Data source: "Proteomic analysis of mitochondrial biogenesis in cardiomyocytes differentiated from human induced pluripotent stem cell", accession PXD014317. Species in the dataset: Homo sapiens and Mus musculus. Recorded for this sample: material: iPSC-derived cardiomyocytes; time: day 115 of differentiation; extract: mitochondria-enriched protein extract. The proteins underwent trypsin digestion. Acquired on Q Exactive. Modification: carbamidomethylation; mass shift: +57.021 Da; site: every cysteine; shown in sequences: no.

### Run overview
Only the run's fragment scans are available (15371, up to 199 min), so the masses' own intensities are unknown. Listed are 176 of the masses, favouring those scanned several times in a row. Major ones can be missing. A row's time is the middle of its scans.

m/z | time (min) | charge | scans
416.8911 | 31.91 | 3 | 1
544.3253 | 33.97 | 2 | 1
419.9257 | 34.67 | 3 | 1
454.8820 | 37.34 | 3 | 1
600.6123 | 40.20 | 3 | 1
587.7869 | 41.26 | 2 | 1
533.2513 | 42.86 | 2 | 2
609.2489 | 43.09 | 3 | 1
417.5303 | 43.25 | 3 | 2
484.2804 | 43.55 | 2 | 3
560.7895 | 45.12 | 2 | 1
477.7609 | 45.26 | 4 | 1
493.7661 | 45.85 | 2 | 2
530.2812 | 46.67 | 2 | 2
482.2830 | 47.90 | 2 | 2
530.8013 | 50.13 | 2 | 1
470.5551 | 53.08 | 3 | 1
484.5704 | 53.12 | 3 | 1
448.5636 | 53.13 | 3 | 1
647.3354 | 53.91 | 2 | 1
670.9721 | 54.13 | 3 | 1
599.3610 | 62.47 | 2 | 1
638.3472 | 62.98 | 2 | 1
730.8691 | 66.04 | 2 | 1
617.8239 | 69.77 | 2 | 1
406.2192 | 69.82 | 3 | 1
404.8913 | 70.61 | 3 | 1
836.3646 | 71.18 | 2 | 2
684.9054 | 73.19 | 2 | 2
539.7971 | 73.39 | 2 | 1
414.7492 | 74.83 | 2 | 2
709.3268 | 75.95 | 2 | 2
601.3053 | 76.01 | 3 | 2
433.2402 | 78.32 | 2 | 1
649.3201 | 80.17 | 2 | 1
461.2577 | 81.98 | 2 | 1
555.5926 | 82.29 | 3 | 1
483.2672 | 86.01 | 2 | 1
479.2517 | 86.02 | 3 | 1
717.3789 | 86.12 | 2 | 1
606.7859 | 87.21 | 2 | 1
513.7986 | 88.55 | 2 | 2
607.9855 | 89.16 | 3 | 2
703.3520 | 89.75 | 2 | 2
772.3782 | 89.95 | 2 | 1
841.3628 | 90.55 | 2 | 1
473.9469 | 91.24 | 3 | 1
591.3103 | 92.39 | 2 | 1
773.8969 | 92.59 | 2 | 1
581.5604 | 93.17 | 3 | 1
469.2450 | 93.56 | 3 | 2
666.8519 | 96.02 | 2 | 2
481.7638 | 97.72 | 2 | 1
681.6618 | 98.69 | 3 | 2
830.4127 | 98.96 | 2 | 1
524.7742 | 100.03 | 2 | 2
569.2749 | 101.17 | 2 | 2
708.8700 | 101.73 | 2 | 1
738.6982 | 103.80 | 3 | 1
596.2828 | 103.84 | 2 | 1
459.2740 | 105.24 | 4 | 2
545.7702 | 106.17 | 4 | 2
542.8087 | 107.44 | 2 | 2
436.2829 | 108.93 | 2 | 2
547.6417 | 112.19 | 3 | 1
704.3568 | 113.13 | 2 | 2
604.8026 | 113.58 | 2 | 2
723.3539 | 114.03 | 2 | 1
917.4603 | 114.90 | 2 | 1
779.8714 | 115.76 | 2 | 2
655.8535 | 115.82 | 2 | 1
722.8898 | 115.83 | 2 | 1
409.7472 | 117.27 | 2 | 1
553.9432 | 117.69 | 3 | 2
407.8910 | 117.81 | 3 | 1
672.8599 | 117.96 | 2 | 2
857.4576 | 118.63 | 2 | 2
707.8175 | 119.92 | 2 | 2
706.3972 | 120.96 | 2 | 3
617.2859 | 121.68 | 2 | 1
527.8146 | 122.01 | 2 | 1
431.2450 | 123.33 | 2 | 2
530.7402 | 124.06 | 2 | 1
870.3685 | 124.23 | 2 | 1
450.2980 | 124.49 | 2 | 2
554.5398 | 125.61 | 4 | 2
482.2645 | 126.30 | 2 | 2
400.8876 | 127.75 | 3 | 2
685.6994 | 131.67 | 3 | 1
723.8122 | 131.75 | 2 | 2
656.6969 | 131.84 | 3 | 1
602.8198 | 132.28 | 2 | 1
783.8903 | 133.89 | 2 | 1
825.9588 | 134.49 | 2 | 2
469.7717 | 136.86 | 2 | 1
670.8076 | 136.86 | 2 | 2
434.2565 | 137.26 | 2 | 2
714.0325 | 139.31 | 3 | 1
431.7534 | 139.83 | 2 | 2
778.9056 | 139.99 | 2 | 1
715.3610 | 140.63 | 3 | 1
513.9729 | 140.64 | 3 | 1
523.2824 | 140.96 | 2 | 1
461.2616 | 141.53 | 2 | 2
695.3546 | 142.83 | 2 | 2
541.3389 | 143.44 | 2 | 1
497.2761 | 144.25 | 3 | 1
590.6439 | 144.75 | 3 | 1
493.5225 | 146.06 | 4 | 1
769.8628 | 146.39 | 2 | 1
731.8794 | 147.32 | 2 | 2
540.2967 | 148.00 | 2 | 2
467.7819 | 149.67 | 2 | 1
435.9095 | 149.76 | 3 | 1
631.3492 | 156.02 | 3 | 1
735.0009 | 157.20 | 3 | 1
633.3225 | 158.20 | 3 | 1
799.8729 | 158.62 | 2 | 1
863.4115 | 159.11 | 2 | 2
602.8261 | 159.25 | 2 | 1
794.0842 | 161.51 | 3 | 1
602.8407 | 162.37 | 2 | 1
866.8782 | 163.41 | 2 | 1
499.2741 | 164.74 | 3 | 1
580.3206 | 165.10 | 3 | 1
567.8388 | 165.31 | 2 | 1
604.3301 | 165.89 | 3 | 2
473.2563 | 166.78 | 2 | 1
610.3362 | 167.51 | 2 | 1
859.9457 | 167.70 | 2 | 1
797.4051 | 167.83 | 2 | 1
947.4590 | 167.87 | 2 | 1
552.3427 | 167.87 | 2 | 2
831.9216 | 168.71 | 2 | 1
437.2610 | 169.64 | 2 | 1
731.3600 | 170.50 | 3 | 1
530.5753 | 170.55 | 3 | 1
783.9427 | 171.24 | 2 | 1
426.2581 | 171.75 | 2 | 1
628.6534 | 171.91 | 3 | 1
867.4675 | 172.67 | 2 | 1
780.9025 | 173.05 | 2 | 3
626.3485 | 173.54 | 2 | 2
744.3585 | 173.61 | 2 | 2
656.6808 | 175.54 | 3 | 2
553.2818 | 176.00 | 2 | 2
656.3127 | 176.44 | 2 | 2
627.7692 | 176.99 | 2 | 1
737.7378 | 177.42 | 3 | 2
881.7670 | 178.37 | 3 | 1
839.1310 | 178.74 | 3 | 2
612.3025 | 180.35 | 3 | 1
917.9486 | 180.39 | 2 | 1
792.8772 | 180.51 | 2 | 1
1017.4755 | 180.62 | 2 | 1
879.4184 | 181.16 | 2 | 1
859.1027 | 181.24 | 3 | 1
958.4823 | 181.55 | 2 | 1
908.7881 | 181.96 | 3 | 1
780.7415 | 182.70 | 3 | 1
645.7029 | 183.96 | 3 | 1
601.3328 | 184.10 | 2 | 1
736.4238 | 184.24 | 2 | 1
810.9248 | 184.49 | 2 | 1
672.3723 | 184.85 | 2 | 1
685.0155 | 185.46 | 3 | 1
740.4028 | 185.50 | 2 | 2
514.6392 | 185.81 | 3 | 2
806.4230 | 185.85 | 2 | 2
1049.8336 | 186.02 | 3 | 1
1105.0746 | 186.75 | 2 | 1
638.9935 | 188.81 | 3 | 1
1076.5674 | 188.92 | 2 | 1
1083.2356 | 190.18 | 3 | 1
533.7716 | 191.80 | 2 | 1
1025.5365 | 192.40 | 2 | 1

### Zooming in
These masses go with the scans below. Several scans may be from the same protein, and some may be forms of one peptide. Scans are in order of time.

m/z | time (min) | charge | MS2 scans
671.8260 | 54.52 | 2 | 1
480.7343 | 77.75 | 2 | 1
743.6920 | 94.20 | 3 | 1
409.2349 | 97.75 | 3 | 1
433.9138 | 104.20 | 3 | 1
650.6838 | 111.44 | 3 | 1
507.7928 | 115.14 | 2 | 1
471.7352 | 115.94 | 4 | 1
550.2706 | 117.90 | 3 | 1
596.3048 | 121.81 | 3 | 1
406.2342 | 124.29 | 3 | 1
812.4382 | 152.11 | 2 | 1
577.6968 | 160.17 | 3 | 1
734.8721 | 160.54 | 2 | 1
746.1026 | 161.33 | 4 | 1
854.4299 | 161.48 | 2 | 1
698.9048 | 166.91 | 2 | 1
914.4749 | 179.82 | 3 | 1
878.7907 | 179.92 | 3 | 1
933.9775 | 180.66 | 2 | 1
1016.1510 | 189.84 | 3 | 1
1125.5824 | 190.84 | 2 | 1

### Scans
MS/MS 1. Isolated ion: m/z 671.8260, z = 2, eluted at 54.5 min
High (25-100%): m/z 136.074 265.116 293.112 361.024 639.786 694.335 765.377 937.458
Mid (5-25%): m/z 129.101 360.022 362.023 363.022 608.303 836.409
Peptide matches: {"YEITAANSSGTTK": 0.90}
Source protein: Titin (TTN, Q8WZ42)
Ions assigned: 129.101 -> y1-H2O, 136.074 -> imm Y, 265.116 -> a2, 293.112 -> b2, 694.335 -> y7, 765.377 -> y8, 836.409 -> y9, 937.458 -> y10

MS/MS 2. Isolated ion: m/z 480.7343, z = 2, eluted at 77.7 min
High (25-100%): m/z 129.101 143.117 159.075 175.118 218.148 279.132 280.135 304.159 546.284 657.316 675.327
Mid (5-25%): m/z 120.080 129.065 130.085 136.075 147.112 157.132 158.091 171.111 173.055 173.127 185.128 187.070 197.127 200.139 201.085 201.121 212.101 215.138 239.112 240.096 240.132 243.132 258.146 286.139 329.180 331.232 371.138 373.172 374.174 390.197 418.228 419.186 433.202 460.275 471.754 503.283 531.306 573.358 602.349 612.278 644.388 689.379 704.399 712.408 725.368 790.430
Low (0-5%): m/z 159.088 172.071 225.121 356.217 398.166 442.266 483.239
Peptide matches: {"DGIEIEER": 0.99}
Source protein: Titin (TTN, Q8WZ42)
Ions assigned: 158.091 -> y1-NH3, 173.055 -> b2, 175.118 -> y1, 258.146 -> a3, 286.139 -> b3, 304.159 -> y2, 356.217 -> IEI internal, 433.202 -> y3, 546.284 -> y4, 675.327 -> y5

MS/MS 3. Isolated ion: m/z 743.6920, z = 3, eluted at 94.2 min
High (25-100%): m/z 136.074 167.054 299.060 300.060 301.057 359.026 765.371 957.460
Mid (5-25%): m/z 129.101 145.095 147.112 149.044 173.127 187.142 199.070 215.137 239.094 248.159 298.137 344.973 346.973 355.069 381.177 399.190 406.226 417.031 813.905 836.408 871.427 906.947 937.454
Relative to scan 1, the neutral mass is about 886.42 Da heavier. Shared peaks include that scan's y8, y9 and y10.
Peptide matches: {"ESVTADAGRYEITAANSSGTTK": 0.90}
Source protein: Titin (TTN, Q8WZ42)
Ions assigned: 129.101 -> y1-H2O, 136.074 -> imm Y, 147.112 -> y1, 199.070 -> b2-H2O, 248.159 -> y2, 298.137 -> b3-H2O, 399.190 -> b4-H2O, 406.226 -> y4, 765.371 -> y8, 813.905 -> y16++, 836.408 -> y9, 871.427 -> y17++, 906.947 -> y18++, 937.454 -> y10, 957.460 -> y19++

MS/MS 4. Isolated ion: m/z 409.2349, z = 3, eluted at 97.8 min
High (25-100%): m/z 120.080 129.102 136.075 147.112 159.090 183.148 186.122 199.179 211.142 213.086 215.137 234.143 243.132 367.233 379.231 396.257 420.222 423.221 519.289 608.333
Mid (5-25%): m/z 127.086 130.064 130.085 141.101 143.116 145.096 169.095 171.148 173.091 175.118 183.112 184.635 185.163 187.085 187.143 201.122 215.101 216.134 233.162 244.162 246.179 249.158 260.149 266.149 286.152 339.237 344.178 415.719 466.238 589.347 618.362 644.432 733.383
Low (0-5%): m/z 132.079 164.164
Peptide matches: {"GKPIPDVVWSK": 0.99}
Source protein: Titin (TTN, Q8WZ42)
Ions assigned: 129.102 -> y1-H2O, 130.085 -> y1-NH3, 147.112 -> y1, 159.090 -> imm W, 169.095 -> b2-NH3, 183.148 -> PI-CO internal, 186.122 -> b2, 211.142 -> PI internal, 213.086 -> PD internal, 215.101 -> DV internal, 216.134 -> y2-H2O, 234.143 -> y2, 260.149 -> y4++, 266.149 -> b3-NH3, 286.152 -> VW internal, 339.237 -> KPI internal, 379.231 -> b4-NH3, 396.257 -> b4, 415.719 -> y7++, 420.222 -> y3, 423.221 -> PIPD internal, 519.289 -> y4, 608.333 -> b6, 618.362 -> y5, 733.383 -> y6

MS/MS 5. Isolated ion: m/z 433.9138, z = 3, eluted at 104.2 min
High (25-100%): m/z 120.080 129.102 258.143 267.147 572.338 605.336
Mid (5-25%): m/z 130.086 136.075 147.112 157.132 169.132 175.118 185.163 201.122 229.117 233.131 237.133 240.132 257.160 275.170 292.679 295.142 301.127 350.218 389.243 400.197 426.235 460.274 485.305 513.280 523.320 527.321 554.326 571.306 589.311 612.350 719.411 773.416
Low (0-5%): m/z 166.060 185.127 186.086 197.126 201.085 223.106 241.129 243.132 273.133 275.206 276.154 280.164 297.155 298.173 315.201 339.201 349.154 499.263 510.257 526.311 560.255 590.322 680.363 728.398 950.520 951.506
Peptide matches: {"IVHYVVEALEK": 0.99}
Source protein: Titin (TTN, Q8WZ42)
Ions assigned: 129.102 -> y1-H2O, 130.086 -> y1-NH3, 136.075 -> imm Y, 147.112 -> y1, 185.163 -> a2, 258.143 -> y2-H2O, 276.154 -> y2, 350.218 -> b3, 389.243 -> y3, 400.197 -> VHY internal, 460.274 -> y4, 499.263 -> VHYV internal, 513.280 -> b4, 571.306 -> y5-H2O, 589.311 -> y5, 612.350 -> b5, 950.520 -> y8

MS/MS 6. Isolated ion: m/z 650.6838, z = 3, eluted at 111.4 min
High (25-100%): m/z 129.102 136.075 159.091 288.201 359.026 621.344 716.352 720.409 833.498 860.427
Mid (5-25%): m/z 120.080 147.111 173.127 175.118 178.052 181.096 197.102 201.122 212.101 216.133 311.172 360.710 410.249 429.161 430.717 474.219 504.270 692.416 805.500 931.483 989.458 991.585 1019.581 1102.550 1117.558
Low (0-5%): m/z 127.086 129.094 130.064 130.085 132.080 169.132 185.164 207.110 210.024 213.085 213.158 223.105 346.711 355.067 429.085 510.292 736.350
Peptide matches: {"GRPVPNVLWSKPDTDLR": 0.90}
Source protein: Titin (TTN, Q8WZ42)
Ions assigned: 159.091 -> imm W, 175.118 -> y1, 185.164 -> VL-CO internal, 197.102 -> b2-NH3, 212.101 -> PN internal, 213.085 -> PD internal, 213.158 -> VL internal, 216.133 -> SK internal, 288.201 -> y2, 311.172 -> b6++, 360.710 -> b7++, 410.249 -> b4, 429.161 -> PDTD internal, 504.270 -> y4, 510.292 -> b9++, 621.344 -> b6, 692.416 -> a7, 716.352 -> y6, 720.409 -> b7, 805.500 -> a8, 833.498 -> b8, 931.483 -> y8, 991.585 -> a9, 1019.581 -> b9, 1117.558 -> y9

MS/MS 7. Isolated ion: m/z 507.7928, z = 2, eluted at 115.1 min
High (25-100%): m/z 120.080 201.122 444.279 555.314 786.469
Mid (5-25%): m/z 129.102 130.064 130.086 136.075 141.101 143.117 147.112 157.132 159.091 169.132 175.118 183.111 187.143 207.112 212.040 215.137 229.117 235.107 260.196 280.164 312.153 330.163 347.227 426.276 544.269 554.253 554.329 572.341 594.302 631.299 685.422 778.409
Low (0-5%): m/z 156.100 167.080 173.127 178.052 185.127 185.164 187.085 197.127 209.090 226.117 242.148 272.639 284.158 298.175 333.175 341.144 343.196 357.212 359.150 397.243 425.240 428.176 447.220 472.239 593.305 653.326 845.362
Peptide matches: {"DLTIQPSLK": 0.99}
Source protein: Titin (TTN, Q8WZ42)
Ions assigned: 129.102 -> y1-H2O, 130.086 -> y1-NH3, 147.112 -> y1, 187.143 -> LT-CO internal, 197.127 -> LT-H2O internal, 201.122 -> a2, 215.137 -> LT internal, 226.117 -> QP internal, 229.117 -> b2, 242.148 -> IQ internal, 260.196 -> y2, 280.164 -> PSL-H2O internal, 298.175 -> PSL internal, 312.153 -> b3-H2O, 330.163 -> b3, 343.196 -> TIQ internal, 347.227 -> y3, 425.240 -> b4-H2O, 444.279 -> y4, 554.329 -> y5-H2O, 555.314 -> y5-NH3, 572.341 -> y5, 685.422 -> y6, 786.469 -> y7

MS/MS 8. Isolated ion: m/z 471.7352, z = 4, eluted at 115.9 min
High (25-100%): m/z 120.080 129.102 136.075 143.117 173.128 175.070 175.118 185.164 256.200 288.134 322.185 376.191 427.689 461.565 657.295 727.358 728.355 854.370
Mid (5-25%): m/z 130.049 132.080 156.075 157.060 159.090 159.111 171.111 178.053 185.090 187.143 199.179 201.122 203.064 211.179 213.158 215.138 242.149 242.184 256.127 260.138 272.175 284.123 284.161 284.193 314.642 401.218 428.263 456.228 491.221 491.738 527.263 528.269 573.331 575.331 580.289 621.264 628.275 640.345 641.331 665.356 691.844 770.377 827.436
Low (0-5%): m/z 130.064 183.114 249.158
Peptide matches: {"DSVSLTWLKPEHDGGSR": 0.99}
Source protein: Titin (TTN, Q8WZ42)
Ions assigned: 159.090 -> imm W, 175.070 -> a2, 175.118 -> y1, 203.064 -> b2, 284.123 -> b3-H2O, 314.642 -> y6++, 376.191 -> y4, 401.218 -> LTW internal, 427.689 -> y8++, 428.263 -> WLK internal, 461.565 -> y12+++, 491.221 -> y5, 491.738 -> y9++, 528.269 -> y14+++, 628.275 -> y6, 691.844 -> y12++, 854.370 -> y8

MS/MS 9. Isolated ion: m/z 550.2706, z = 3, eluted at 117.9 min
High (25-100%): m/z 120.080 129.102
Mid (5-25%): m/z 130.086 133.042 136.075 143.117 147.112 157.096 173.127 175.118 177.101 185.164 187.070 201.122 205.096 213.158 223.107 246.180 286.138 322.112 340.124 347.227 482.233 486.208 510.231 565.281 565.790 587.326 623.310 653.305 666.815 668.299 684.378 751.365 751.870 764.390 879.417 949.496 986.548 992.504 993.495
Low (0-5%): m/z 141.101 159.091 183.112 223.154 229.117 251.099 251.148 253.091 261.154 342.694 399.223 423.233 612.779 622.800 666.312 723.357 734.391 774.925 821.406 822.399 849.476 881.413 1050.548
Peptide matches: {"FGISDHIDSACVTVK": 0.99}
Source protein: Titin (TTN, Q8WZ42)
Ions assigned: 120.080 -> imm F, 129.102 -> y1-H2O, 130.086 -> y1-NH3, 133.042 -> imm C(cam), 147.112 -> y1, 173.127 -> IS-CO internal, 177.101 -> a2, 183.112 -> IS-H2O internal, 201.122 -> IS internal, 205.096 -> b2, 223.154 -> HI-CO internal, 229.117 -> ID internal, 246.180 -> y2, 251.148 -> HI internal, 253.091 -> DH internal, 322.112 -> SDH-H2O internal, 340.124 -> SDH internal, 347.227 -> y3, 565.281 -> y10++, 622.800 -> y11++, 666.312 -> y12++, 751.365 -> y14++, 751.870 -> y14++ isotope, 764.390 -> y7, 879.417 -> y8, 992.504 -> y9

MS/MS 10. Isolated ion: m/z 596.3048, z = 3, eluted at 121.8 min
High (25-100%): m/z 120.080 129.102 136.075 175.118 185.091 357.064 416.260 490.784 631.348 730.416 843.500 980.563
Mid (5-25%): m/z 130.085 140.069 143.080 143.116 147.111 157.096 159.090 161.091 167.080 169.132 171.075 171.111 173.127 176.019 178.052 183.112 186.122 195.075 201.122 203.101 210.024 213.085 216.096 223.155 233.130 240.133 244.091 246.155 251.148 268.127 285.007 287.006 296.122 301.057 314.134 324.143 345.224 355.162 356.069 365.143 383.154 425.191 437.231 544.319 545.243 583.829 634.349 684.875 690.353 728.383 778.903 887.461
Peptide matches: {"ETTSTTWHIVSQAVAR": 0.99}
Source protein: Titin (TTN, Q8WZ42)
Ions assigned: 143.116 -> AV-CO internal, 159.090 -> imm W, 171.111 -> AV internal, 175.118 -> y1, 203.101 -> a2, 213.085 -> b2-H2O, 216.096 -> SQ internal, 223.155 -> HI-CO internal, 246.155 -> y2, 251.148 -> HI internal, 314.134 -> b3-H2O, 324.143 -> WH internal, 345.224 -> y3, 416.260 -> y4, 425.191 -> TWH internal, 437.231 -> WHI internal, 490.784 -> y9++, 544.319 -> y5, 583.829 -> y10++, 631.348 -> y6, 634.349 -> y11++, 684.875 -> y12++, 728.383 -> y13++, 730.416 -> y7, 778.903 -> y14++, 843.500 -> y8, 980.563 -> y9

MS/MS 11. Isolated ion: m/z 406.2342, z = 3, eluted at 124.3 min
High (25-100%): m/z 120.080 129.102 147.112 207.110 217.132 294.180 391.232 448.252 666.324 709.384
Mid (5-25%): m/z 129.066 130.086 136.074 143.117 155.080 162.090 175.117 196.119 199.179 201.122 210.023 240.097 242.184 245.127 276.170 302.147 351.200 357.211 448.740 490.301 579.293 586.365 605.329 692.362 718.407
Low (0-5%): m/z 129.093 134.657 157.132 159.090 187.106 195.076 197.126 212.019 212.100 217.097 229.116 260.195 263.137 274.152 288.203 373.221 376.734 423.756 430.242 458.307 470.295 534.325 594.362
Peptide matches: {"EQLKIDVPFK": 0.99}
Source protein: Titin (TTN, Q8WZ42)
Ions assigned: 120.080 -> imm F, 129.102 -> y1-H2O, 130.086 -> y1-NH3, 147.112 -> y1, 196.119 -> y3++, 197.126 -> VP internal, 201.122 -> ID-CO internal, 217.132 -> PF-CO internal, 229.116 -> ID internal, 240.097 -> b2-H2O, 242.184 -> LK internal, 245.127 -> PF internal, 276.170 -> y2-H2O, 294.180 -> y2, 351.200 -> y6-NH3++, 357.211 -> KID internal, 373.221 -> y3-H2O, 391.232 -> y3, 423.756 -> y7++, 470.295 -> LKID internal, 490.301 -> y4, 594.362 -> b5-H2O, 605.329 -> y5, 709.384 -> b6-H2O, 718.407 -> y6

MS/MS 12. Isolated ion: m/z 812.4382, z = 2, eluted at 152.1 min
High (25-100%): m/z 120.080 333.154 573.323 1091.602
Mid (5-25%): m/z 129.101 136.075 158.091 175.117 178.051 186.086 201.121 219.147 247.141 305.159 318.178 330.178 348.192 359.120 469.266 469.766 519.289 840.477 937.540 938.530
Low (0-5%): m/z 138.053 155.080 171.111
Peptide matches: {"NAFVTPGPPGIPEVTK": 0.90}
Source protein: Titin (TTN, Q8WZ42)
Ions assigned: 120.080 -> imm F, 129.101 -> y1-H2O, 155.080 -> PG internal, 158.091 -> a2, 171.111 -> GI internal, 186.086 -> b2, 201.121 -> VT internal, 219.147 -> FV-CO internal, 247.141 -> FV internal, 305.159 -> a3, 318.178 -> AFV internal, 330.178 -> FVT-H2O internal, 333.154 -> b3, 348.192 -> FVT internal, 469.266 -> y9++, 469.766 -> y9++ isotope, 519.289 -> PGPPGI internal, 573.323 -> y5, 840.477 -> y8, 937.540 -> y9, 1091.602 -> y11

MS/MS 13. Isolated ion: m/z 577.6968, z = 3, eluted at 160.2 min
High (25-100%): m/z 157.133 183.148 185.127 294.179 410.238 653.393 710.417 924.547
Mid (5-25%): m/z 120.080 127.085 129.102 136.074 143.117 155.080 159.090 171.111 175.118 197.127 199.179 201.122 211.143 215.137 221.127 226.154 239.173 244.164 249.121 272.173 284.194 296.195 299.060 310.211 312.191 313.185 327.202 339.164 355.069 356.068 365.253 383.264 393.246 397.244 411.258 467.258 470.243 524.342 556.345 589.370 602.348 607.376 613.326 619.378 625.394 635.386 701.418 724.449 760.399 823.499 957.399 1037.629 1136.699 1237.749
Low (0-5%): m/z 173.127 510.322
Peptide matches: {"IAVPITVITLGPPSKPK": 0.99}
Source protein: Titin (TTN, Q8WZ42)
Ions assigned: 127.085 -> GP-CO internal, 129.102 -> y1-H2O, 143.117 -> AV-CO internal, 155.080 -> GP internal, 157.133 -> a2, 171.111 -> AV internal, 173.127 -> TV-CO internal, 183.148 -> PI-CO internal, 185.127 -> b2, 197.127 -> VP internal, 201.122 -> TV internal, 211.143 -> PI internal, 215.137 -> IT internal, 226.154 -> y2-H2O, 244.164 -> y2, 284.194 -> b3, 294.179 -> PIT-H2O internal, 310.211 -> VPI internal, 312.191 -> PIT internal, 313.185 -> PSK internal, 327.202 -> y6++, 339.164 -> GPPS internal, 410.238 -> PPSK internal, 411.258 -> VPIT internal, 524.342 -> PITVI internal, 556.345 -> y5, 619.378 -> y12++, 635.386 -> y6-H2O, 653.393 -> y6, 710.417 -> y7, 724.449 -> y14++, 823.499 -> y8, 924.547 -> y9, 1037.629 -> y10, 1136.699 -> y11, 1237.749 -> y12

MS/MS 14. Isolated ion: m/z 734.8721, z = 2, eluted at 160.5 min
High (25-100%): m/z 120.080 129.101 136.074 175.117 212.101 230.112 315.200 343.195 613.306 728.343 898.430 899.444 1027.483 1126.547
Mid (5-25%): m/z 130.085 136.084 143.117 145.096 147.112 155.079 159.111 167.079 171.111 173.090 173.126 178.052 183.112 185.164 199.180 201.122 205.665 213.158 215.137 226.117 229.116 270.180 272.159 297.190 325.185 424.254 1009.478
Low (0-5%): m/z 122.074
Peptide matches: {"ATGLVEGLDYQFR": 0.99}
Source protein: Titin (TTN, Q8WZ42)
Ions assigned: 120.080 -> imm F, 136.074 -> imm Y, 143.117 -> GL-CO internal, 145.096 -> a2, 155.079 -> b2-H2O, 171.111 -> GL internal, 173.090 -> b2, 175.117 -> y1, 185.164 -> LV-CO internal, 201.122 -> VE-CO internal, 212.101 -> b3-H2O, 213.158 -> LV internal, 229.116 -> VE internal, 230.112 -> b3, 270.180 -> GLV internal, 272.159 -> TGL internal, 315.200 -> a4, 325.185 -> b4-H2O, 343.195 -> b4, 424.254 -> b5-H2O, 613.306 -> y4, 728.343 -> y5, 898.430 -> y7, 1009.478 -> y8-H2O, 1027.483 -> y8, 1126.547 -> y9

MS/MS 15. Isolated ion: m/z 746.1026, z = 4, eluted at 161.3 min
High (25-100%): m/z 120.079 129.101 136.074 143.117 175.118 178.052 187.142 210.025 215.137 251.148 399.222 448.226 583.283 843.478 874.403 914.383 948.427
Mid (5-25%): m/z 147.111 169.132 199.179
Peptide matches: {"IHYTNTSGVLTLEILDCHTDDSGTYR": 0.60}
Source protein: Titin (TTN, Q8WZ42), if the peptide is right
Ions assigned: 136.074 -> imm Y, 175.118 -> y1, 187.142 -> LT-CO internal, 215.137 -> LT internal, 251.148 -> b2, 583.283 -> y5, 874.403 -> b8, 914.383 -> y8, 948.427 -> y16++

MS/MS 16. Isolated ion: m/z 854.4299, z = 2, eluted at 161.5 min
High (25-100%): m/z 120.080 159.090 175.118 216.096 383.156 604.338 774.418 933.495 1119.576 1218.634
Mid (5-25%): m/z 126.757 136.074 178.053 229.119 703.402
Peptide matches: {"ETSTAVWTEVSATVAR": 0.90}
Source protein: Titin (TTN, Q8WZ42)
Ions assigned: 159.090 -> imm W, 175.118 -> y1, 229.119 -> EV internal, 604.338 -> y6, 703.402 -> y7, 933.495 -> y9, 1119.576 -> y10, 1218.634 -> y11

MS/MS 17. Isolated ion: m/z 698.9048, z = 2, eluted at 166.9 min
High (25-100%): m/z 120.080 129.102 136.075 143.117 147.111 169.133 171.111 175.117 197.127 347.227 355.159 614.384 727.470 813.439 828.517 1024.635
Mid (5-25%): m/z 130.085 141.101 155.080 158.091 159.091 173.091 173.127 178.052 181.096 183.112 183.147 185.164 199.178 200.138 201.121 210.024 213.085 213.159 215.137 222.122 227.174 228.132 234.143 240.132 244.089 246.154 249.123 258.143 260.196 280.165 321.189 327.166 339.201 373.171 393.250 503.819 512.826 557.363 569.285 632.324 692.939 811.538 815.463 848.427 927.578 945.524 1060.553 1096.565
Peptide matches: {"GLSDPVTIGPITVK": 0.99}
Source protein: Titin (TTN, Q8WZ42)
Ions assigned: 129.102 -> y1-H2O, 130.085 -> y1-NH3, 143.117 -> a2, 147.111 -> y1, 155.080 -> GP internal, 169.133 -> PV-CO internal, 171.111 -> b2, 173.127 -> LS-CO internal, 183.112 -> LS-H2O internal, 197.127 -> PV internal, 201.121 -> LS internal, 213.085 -> DP internal, 215.137 -> TI internal, 240.132 -> b3-H2O, 258.143 -> b3, 347.227 -> y3, 355.159 -> b4-H2O, 373.171 -> b4, 503.819 -> y10-H2O++, 512.826 -> y10++, 557.363 -> y5, 569.285 -> b6, 614.384 -> y6, 727.470 -> y7, 828.517 -> y8, 927.578 -> y9, 1024.635 -> y10

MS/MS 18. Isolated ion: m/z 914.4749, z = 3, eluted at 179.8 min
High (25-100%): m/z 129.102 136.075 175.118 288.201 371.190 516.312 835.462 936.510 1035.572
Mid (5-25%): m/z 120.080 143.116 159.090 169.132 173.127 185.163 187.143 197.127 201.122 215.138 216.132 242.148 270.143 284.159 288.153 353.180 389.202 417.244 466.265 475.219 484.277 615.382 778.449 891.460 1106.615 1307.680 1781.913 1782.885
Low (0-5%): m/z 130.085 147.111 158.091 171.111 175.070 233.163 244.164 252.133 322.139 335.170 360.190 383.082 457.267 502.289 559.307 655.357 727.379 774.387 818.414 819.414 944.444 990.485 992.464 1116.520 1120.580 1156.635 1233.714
Peptide matches: {"SSITLGWSKPVYDGGSAVTGYVVEIR": 0.99}
Source protein: Titin (TTN, Q8WZ42)
Ions assigned: 136.075 -> imm Y, 143.116 -> LG-CO internal, 158.091 -> y1-NH3, 159.090 -> imm W, 169.132 -> PV-CO internal, 171.111 -> LG internal, 173.127 -> SI-CO internal, 175.070 -> b2, 175.118 -> y1, 187.143 -> IT-CO internal, 197.127 -> PV internal, 201.122 -> SI internal, 215.138 -> IT internal, 216.132 -> SK internal, 270.143 -> b3-H2O, 288.153 -> b3, 288.201 -> y2, 322.139 -> TGY internal, 360.190 -> PVY internal, 371.190 -> b4-H2O, 389.202 -> b4, 417.244 -> y3, 475.219 -> PVYD internal, 484.277 -> b5-H2O, 502.289 -> b5, 516.312 -> y4, 559.307 -> b6, 615.382 -> y5, 727.379 -> b7-H2O, 778.449 -> y6, 818.414 -> b16++, 835.462 -> y7, 891.460 -> y17++, 936.510 -> y8, 1035.572 -> y9, 1106.615 -> y10, 1120.580 -> y21++, 1156.635 -> b11, 1307.680 -> y13, 1781.913 -> y17

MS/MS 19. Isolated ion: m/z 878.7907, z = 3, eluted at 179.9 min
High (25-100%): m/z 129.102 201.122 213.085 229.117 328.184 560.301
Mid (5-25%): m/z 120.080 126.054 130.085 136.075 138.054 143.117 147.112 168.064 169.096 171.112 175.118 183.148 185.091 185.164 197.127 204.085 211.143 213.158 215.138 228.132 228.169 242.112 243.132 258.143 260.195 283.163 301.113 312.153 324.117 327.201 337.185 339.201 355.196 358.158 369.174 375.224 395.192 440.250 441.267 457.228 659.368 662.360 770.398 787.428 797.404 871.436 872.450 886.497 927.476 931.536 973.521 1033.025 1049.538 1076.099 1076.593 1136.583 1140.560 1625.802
Peptide matches: {"DLVIEPDVKPAFSSYSVQVGQDLK": 0.99}
Source protein: Titin (TTN, Q8WZ42)
Ions assigned: 120.080 -> imm F, 129.102 -> y1-H2O, 130.085 -> y1-NH3, 136.075 -> imm Y, 147.112 -> y1, 169.096 -> PA internal, 185.091 -> PD-CO internal, 185.164 -> LV-CO internal, 201.122 -> a2, 213.085 -> PD internal, 213.158 -> LV internal, 215.138 -> IE-CO internal, 228.132 -> VQ internal, 228.169 -> VK internal, 229.117 -> b2, 243.132 -> IE internal, 260.195 -> y2, 301.113 -> GQD internal, 312.153 -> PDV internal, 327.201 -> VQV internal, 328.184 -> b3, 375.224 -> y3, 440.250 -> PDVK internal, 441.267 -> b4, 560.301 -> y5, 659.368 -> y6, 770.398 -> y7-NH3, 787.428 -> y7, 886.497 -> y8, 973.521 -> y9, 1033.025 -> y19++, 1136.583 -> y10, 1625.802 -> y15

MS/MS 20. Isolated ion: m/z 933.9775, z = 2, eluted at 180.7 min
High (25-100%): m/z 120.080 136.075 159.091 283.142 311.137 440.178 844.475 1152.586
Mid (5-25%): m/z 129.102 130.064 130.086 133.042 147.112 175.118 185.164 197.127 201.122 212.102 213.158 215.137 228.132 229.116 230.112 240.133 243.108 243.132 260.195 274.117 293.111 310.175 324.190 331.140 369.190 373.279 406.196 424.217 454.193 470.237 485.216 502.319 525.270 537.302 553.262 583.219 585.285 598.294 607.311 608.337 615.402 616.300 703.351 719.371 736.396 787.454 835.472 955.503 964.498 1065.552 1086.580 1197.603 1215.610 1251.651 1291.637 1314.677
Peptide matches: {"LSWTQVSTEVQALNYK": 0.99}
Source protein: Titin (TTN, Q8WZ42)
Ions assigned: 129.102 -> y1-H2O, 130.086 -> y1-NH3, 136.075 -> imm Y, 147.112 -> y1, 159.091 -> imm W, 201.122 -> b2, 310.175 -> y2, 369.190 -> b3-H2O, 424.217 -> y3, 470.237 -> b4-H2O, 537.302 -> y4, 598.294 -> b5-H2O, 608.337 -> y5, 616.300 -> b5, 719.371 -> y6-NH3, 736.396 -> y6, 964.498 -> y8, 1065.552 -> y9, 1152.586 -> y10, 1251.651 -> y11

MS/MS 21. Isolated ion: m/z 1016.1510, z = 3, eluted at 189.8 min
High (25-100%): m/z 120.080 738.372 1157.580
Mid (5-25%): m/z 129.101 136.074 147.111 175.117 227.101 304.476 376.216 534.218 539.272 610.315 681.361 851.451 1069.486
Peptide matches: {"SGPEYASFFAVMGASAAM[+15.9949]VFSALGAAYGTAK": 0.50, "SGPEYASFFAVM[+15.9949]GASAAMVFSALGAAYGTAK": 0.40}
Source protein: V-type proton ATPase 16 kDa proteolipid subunit c (ATP6V0C, P27449)
Ions assigned, assuming the first: 120.080 -> imm F, 129.101 -> y1-H2O, 136.074 -> imm Y, 147.111 -> y1, 227.101 -> PE internal, 376.216 -> y4, 534.218 -> b5, 539.272 -> y5, 610.315 -> y6, 681.361 -> y7, 738.372 -> y8, 851.451 -> y9

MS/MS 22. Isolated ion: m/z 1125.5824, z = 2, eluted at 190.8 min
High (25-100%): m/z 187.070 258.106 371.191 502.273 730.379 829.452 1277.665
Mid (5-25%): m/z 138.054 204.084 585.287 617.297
Peptide matches: {"DAAIIDVTSSFTSLVLDNVNR": 0.90}
Source protein: Titin (TTN, Q8WZ42)
Ions assigned: 187.070 -> b2, 258.106 -> b3, 371.191 -> b4, 502.273 -> y4, 617.297 -> y5, 730.379 -> y6, 829.452 -> y7, 1277.665 -> y11

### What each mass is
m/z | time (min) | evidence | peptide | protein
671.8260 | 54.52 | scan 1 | YEITAANSSGTTK | TTN
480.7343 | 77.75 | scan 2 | DGIEIEER | TTN
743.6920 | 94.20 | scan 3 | ESVTADAGRYEITAANSSGTTK | TTN
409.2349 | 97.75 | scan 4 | GKPIPDVVWSK | TTN
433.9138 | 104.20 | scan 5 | IVHYVVEALEK | TTN
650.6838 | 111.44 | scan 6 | GRPVPNVLWSKPDTDLR | TTN
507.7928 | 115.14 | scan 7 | DLTIQPSLK | TTN
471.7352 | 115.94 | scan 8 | DSVSLTWLKPEHDGGSR | TTN
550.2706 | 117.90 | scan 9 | FGISDHIDSACVTVK | TTN
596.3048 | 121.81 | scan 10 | ETTSTTWHIVSQAVAR | TTN
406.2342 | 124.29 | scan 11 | EQLKIDVPFK | TTN
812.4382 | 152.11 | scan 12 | NAFVTPGPPGIPEVTK | TTN
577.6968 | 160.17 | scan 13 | IAVPITVITLGPPSKPK | TTN
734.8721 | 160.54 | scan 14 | ATGLVEGLDYQFR | TTN
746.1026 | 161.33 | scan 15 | IHYTNTSGVLTLEILDCHTDDSGTYR (uncertain) | TTN, if the peptide is right
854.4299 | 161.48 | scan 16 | ETSTAVWTEVSATVAR | TTN
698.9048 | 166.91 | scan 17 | GLSDPVTIGPITVK | TTN
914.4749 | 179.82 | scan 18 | SSITLGWSKPVYDGGSAVTGYVVEIR | TTN
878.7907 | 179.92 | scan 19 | DLVIEPDVKPAFSSYSVQVGQDLK | TTN
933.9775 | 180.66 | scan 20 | LSWTQVSTEVQALNYK | TTN
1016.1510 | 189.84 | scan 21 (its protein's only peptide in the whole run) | SGPEYASFFAVMGASAAM[+15.9949]VFSALGAAYGTAK (site uncertain) | ATP6V0C (rests on one peptide)
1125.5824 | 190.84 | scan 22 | DAAIIDVTSSFTSLVLDNVNR | TTN

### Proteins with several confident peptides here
- Scans 1, 2, 3, 4, 5, 6, 7, 8, 9, 10, 11, 12, 13, 14, 16, 17, 18, 19, 20 and 22: 20 peptides of Titin (TTN, Q8WZ42). These scans cover residues 23912-23932, 24152-24175, 25234-25242, 25660-25670, 25774-25789, 26337-26346, 26455-26470, 26753-26760, 27139-27155, 27316-27343, 27465-27486, 27538-27553, 27577-27591, 27988-28003, 28108-28133, 28469-28482, 28572-28588 and 28745-28757 of its 34350 residues. Scan 15 may belong here too.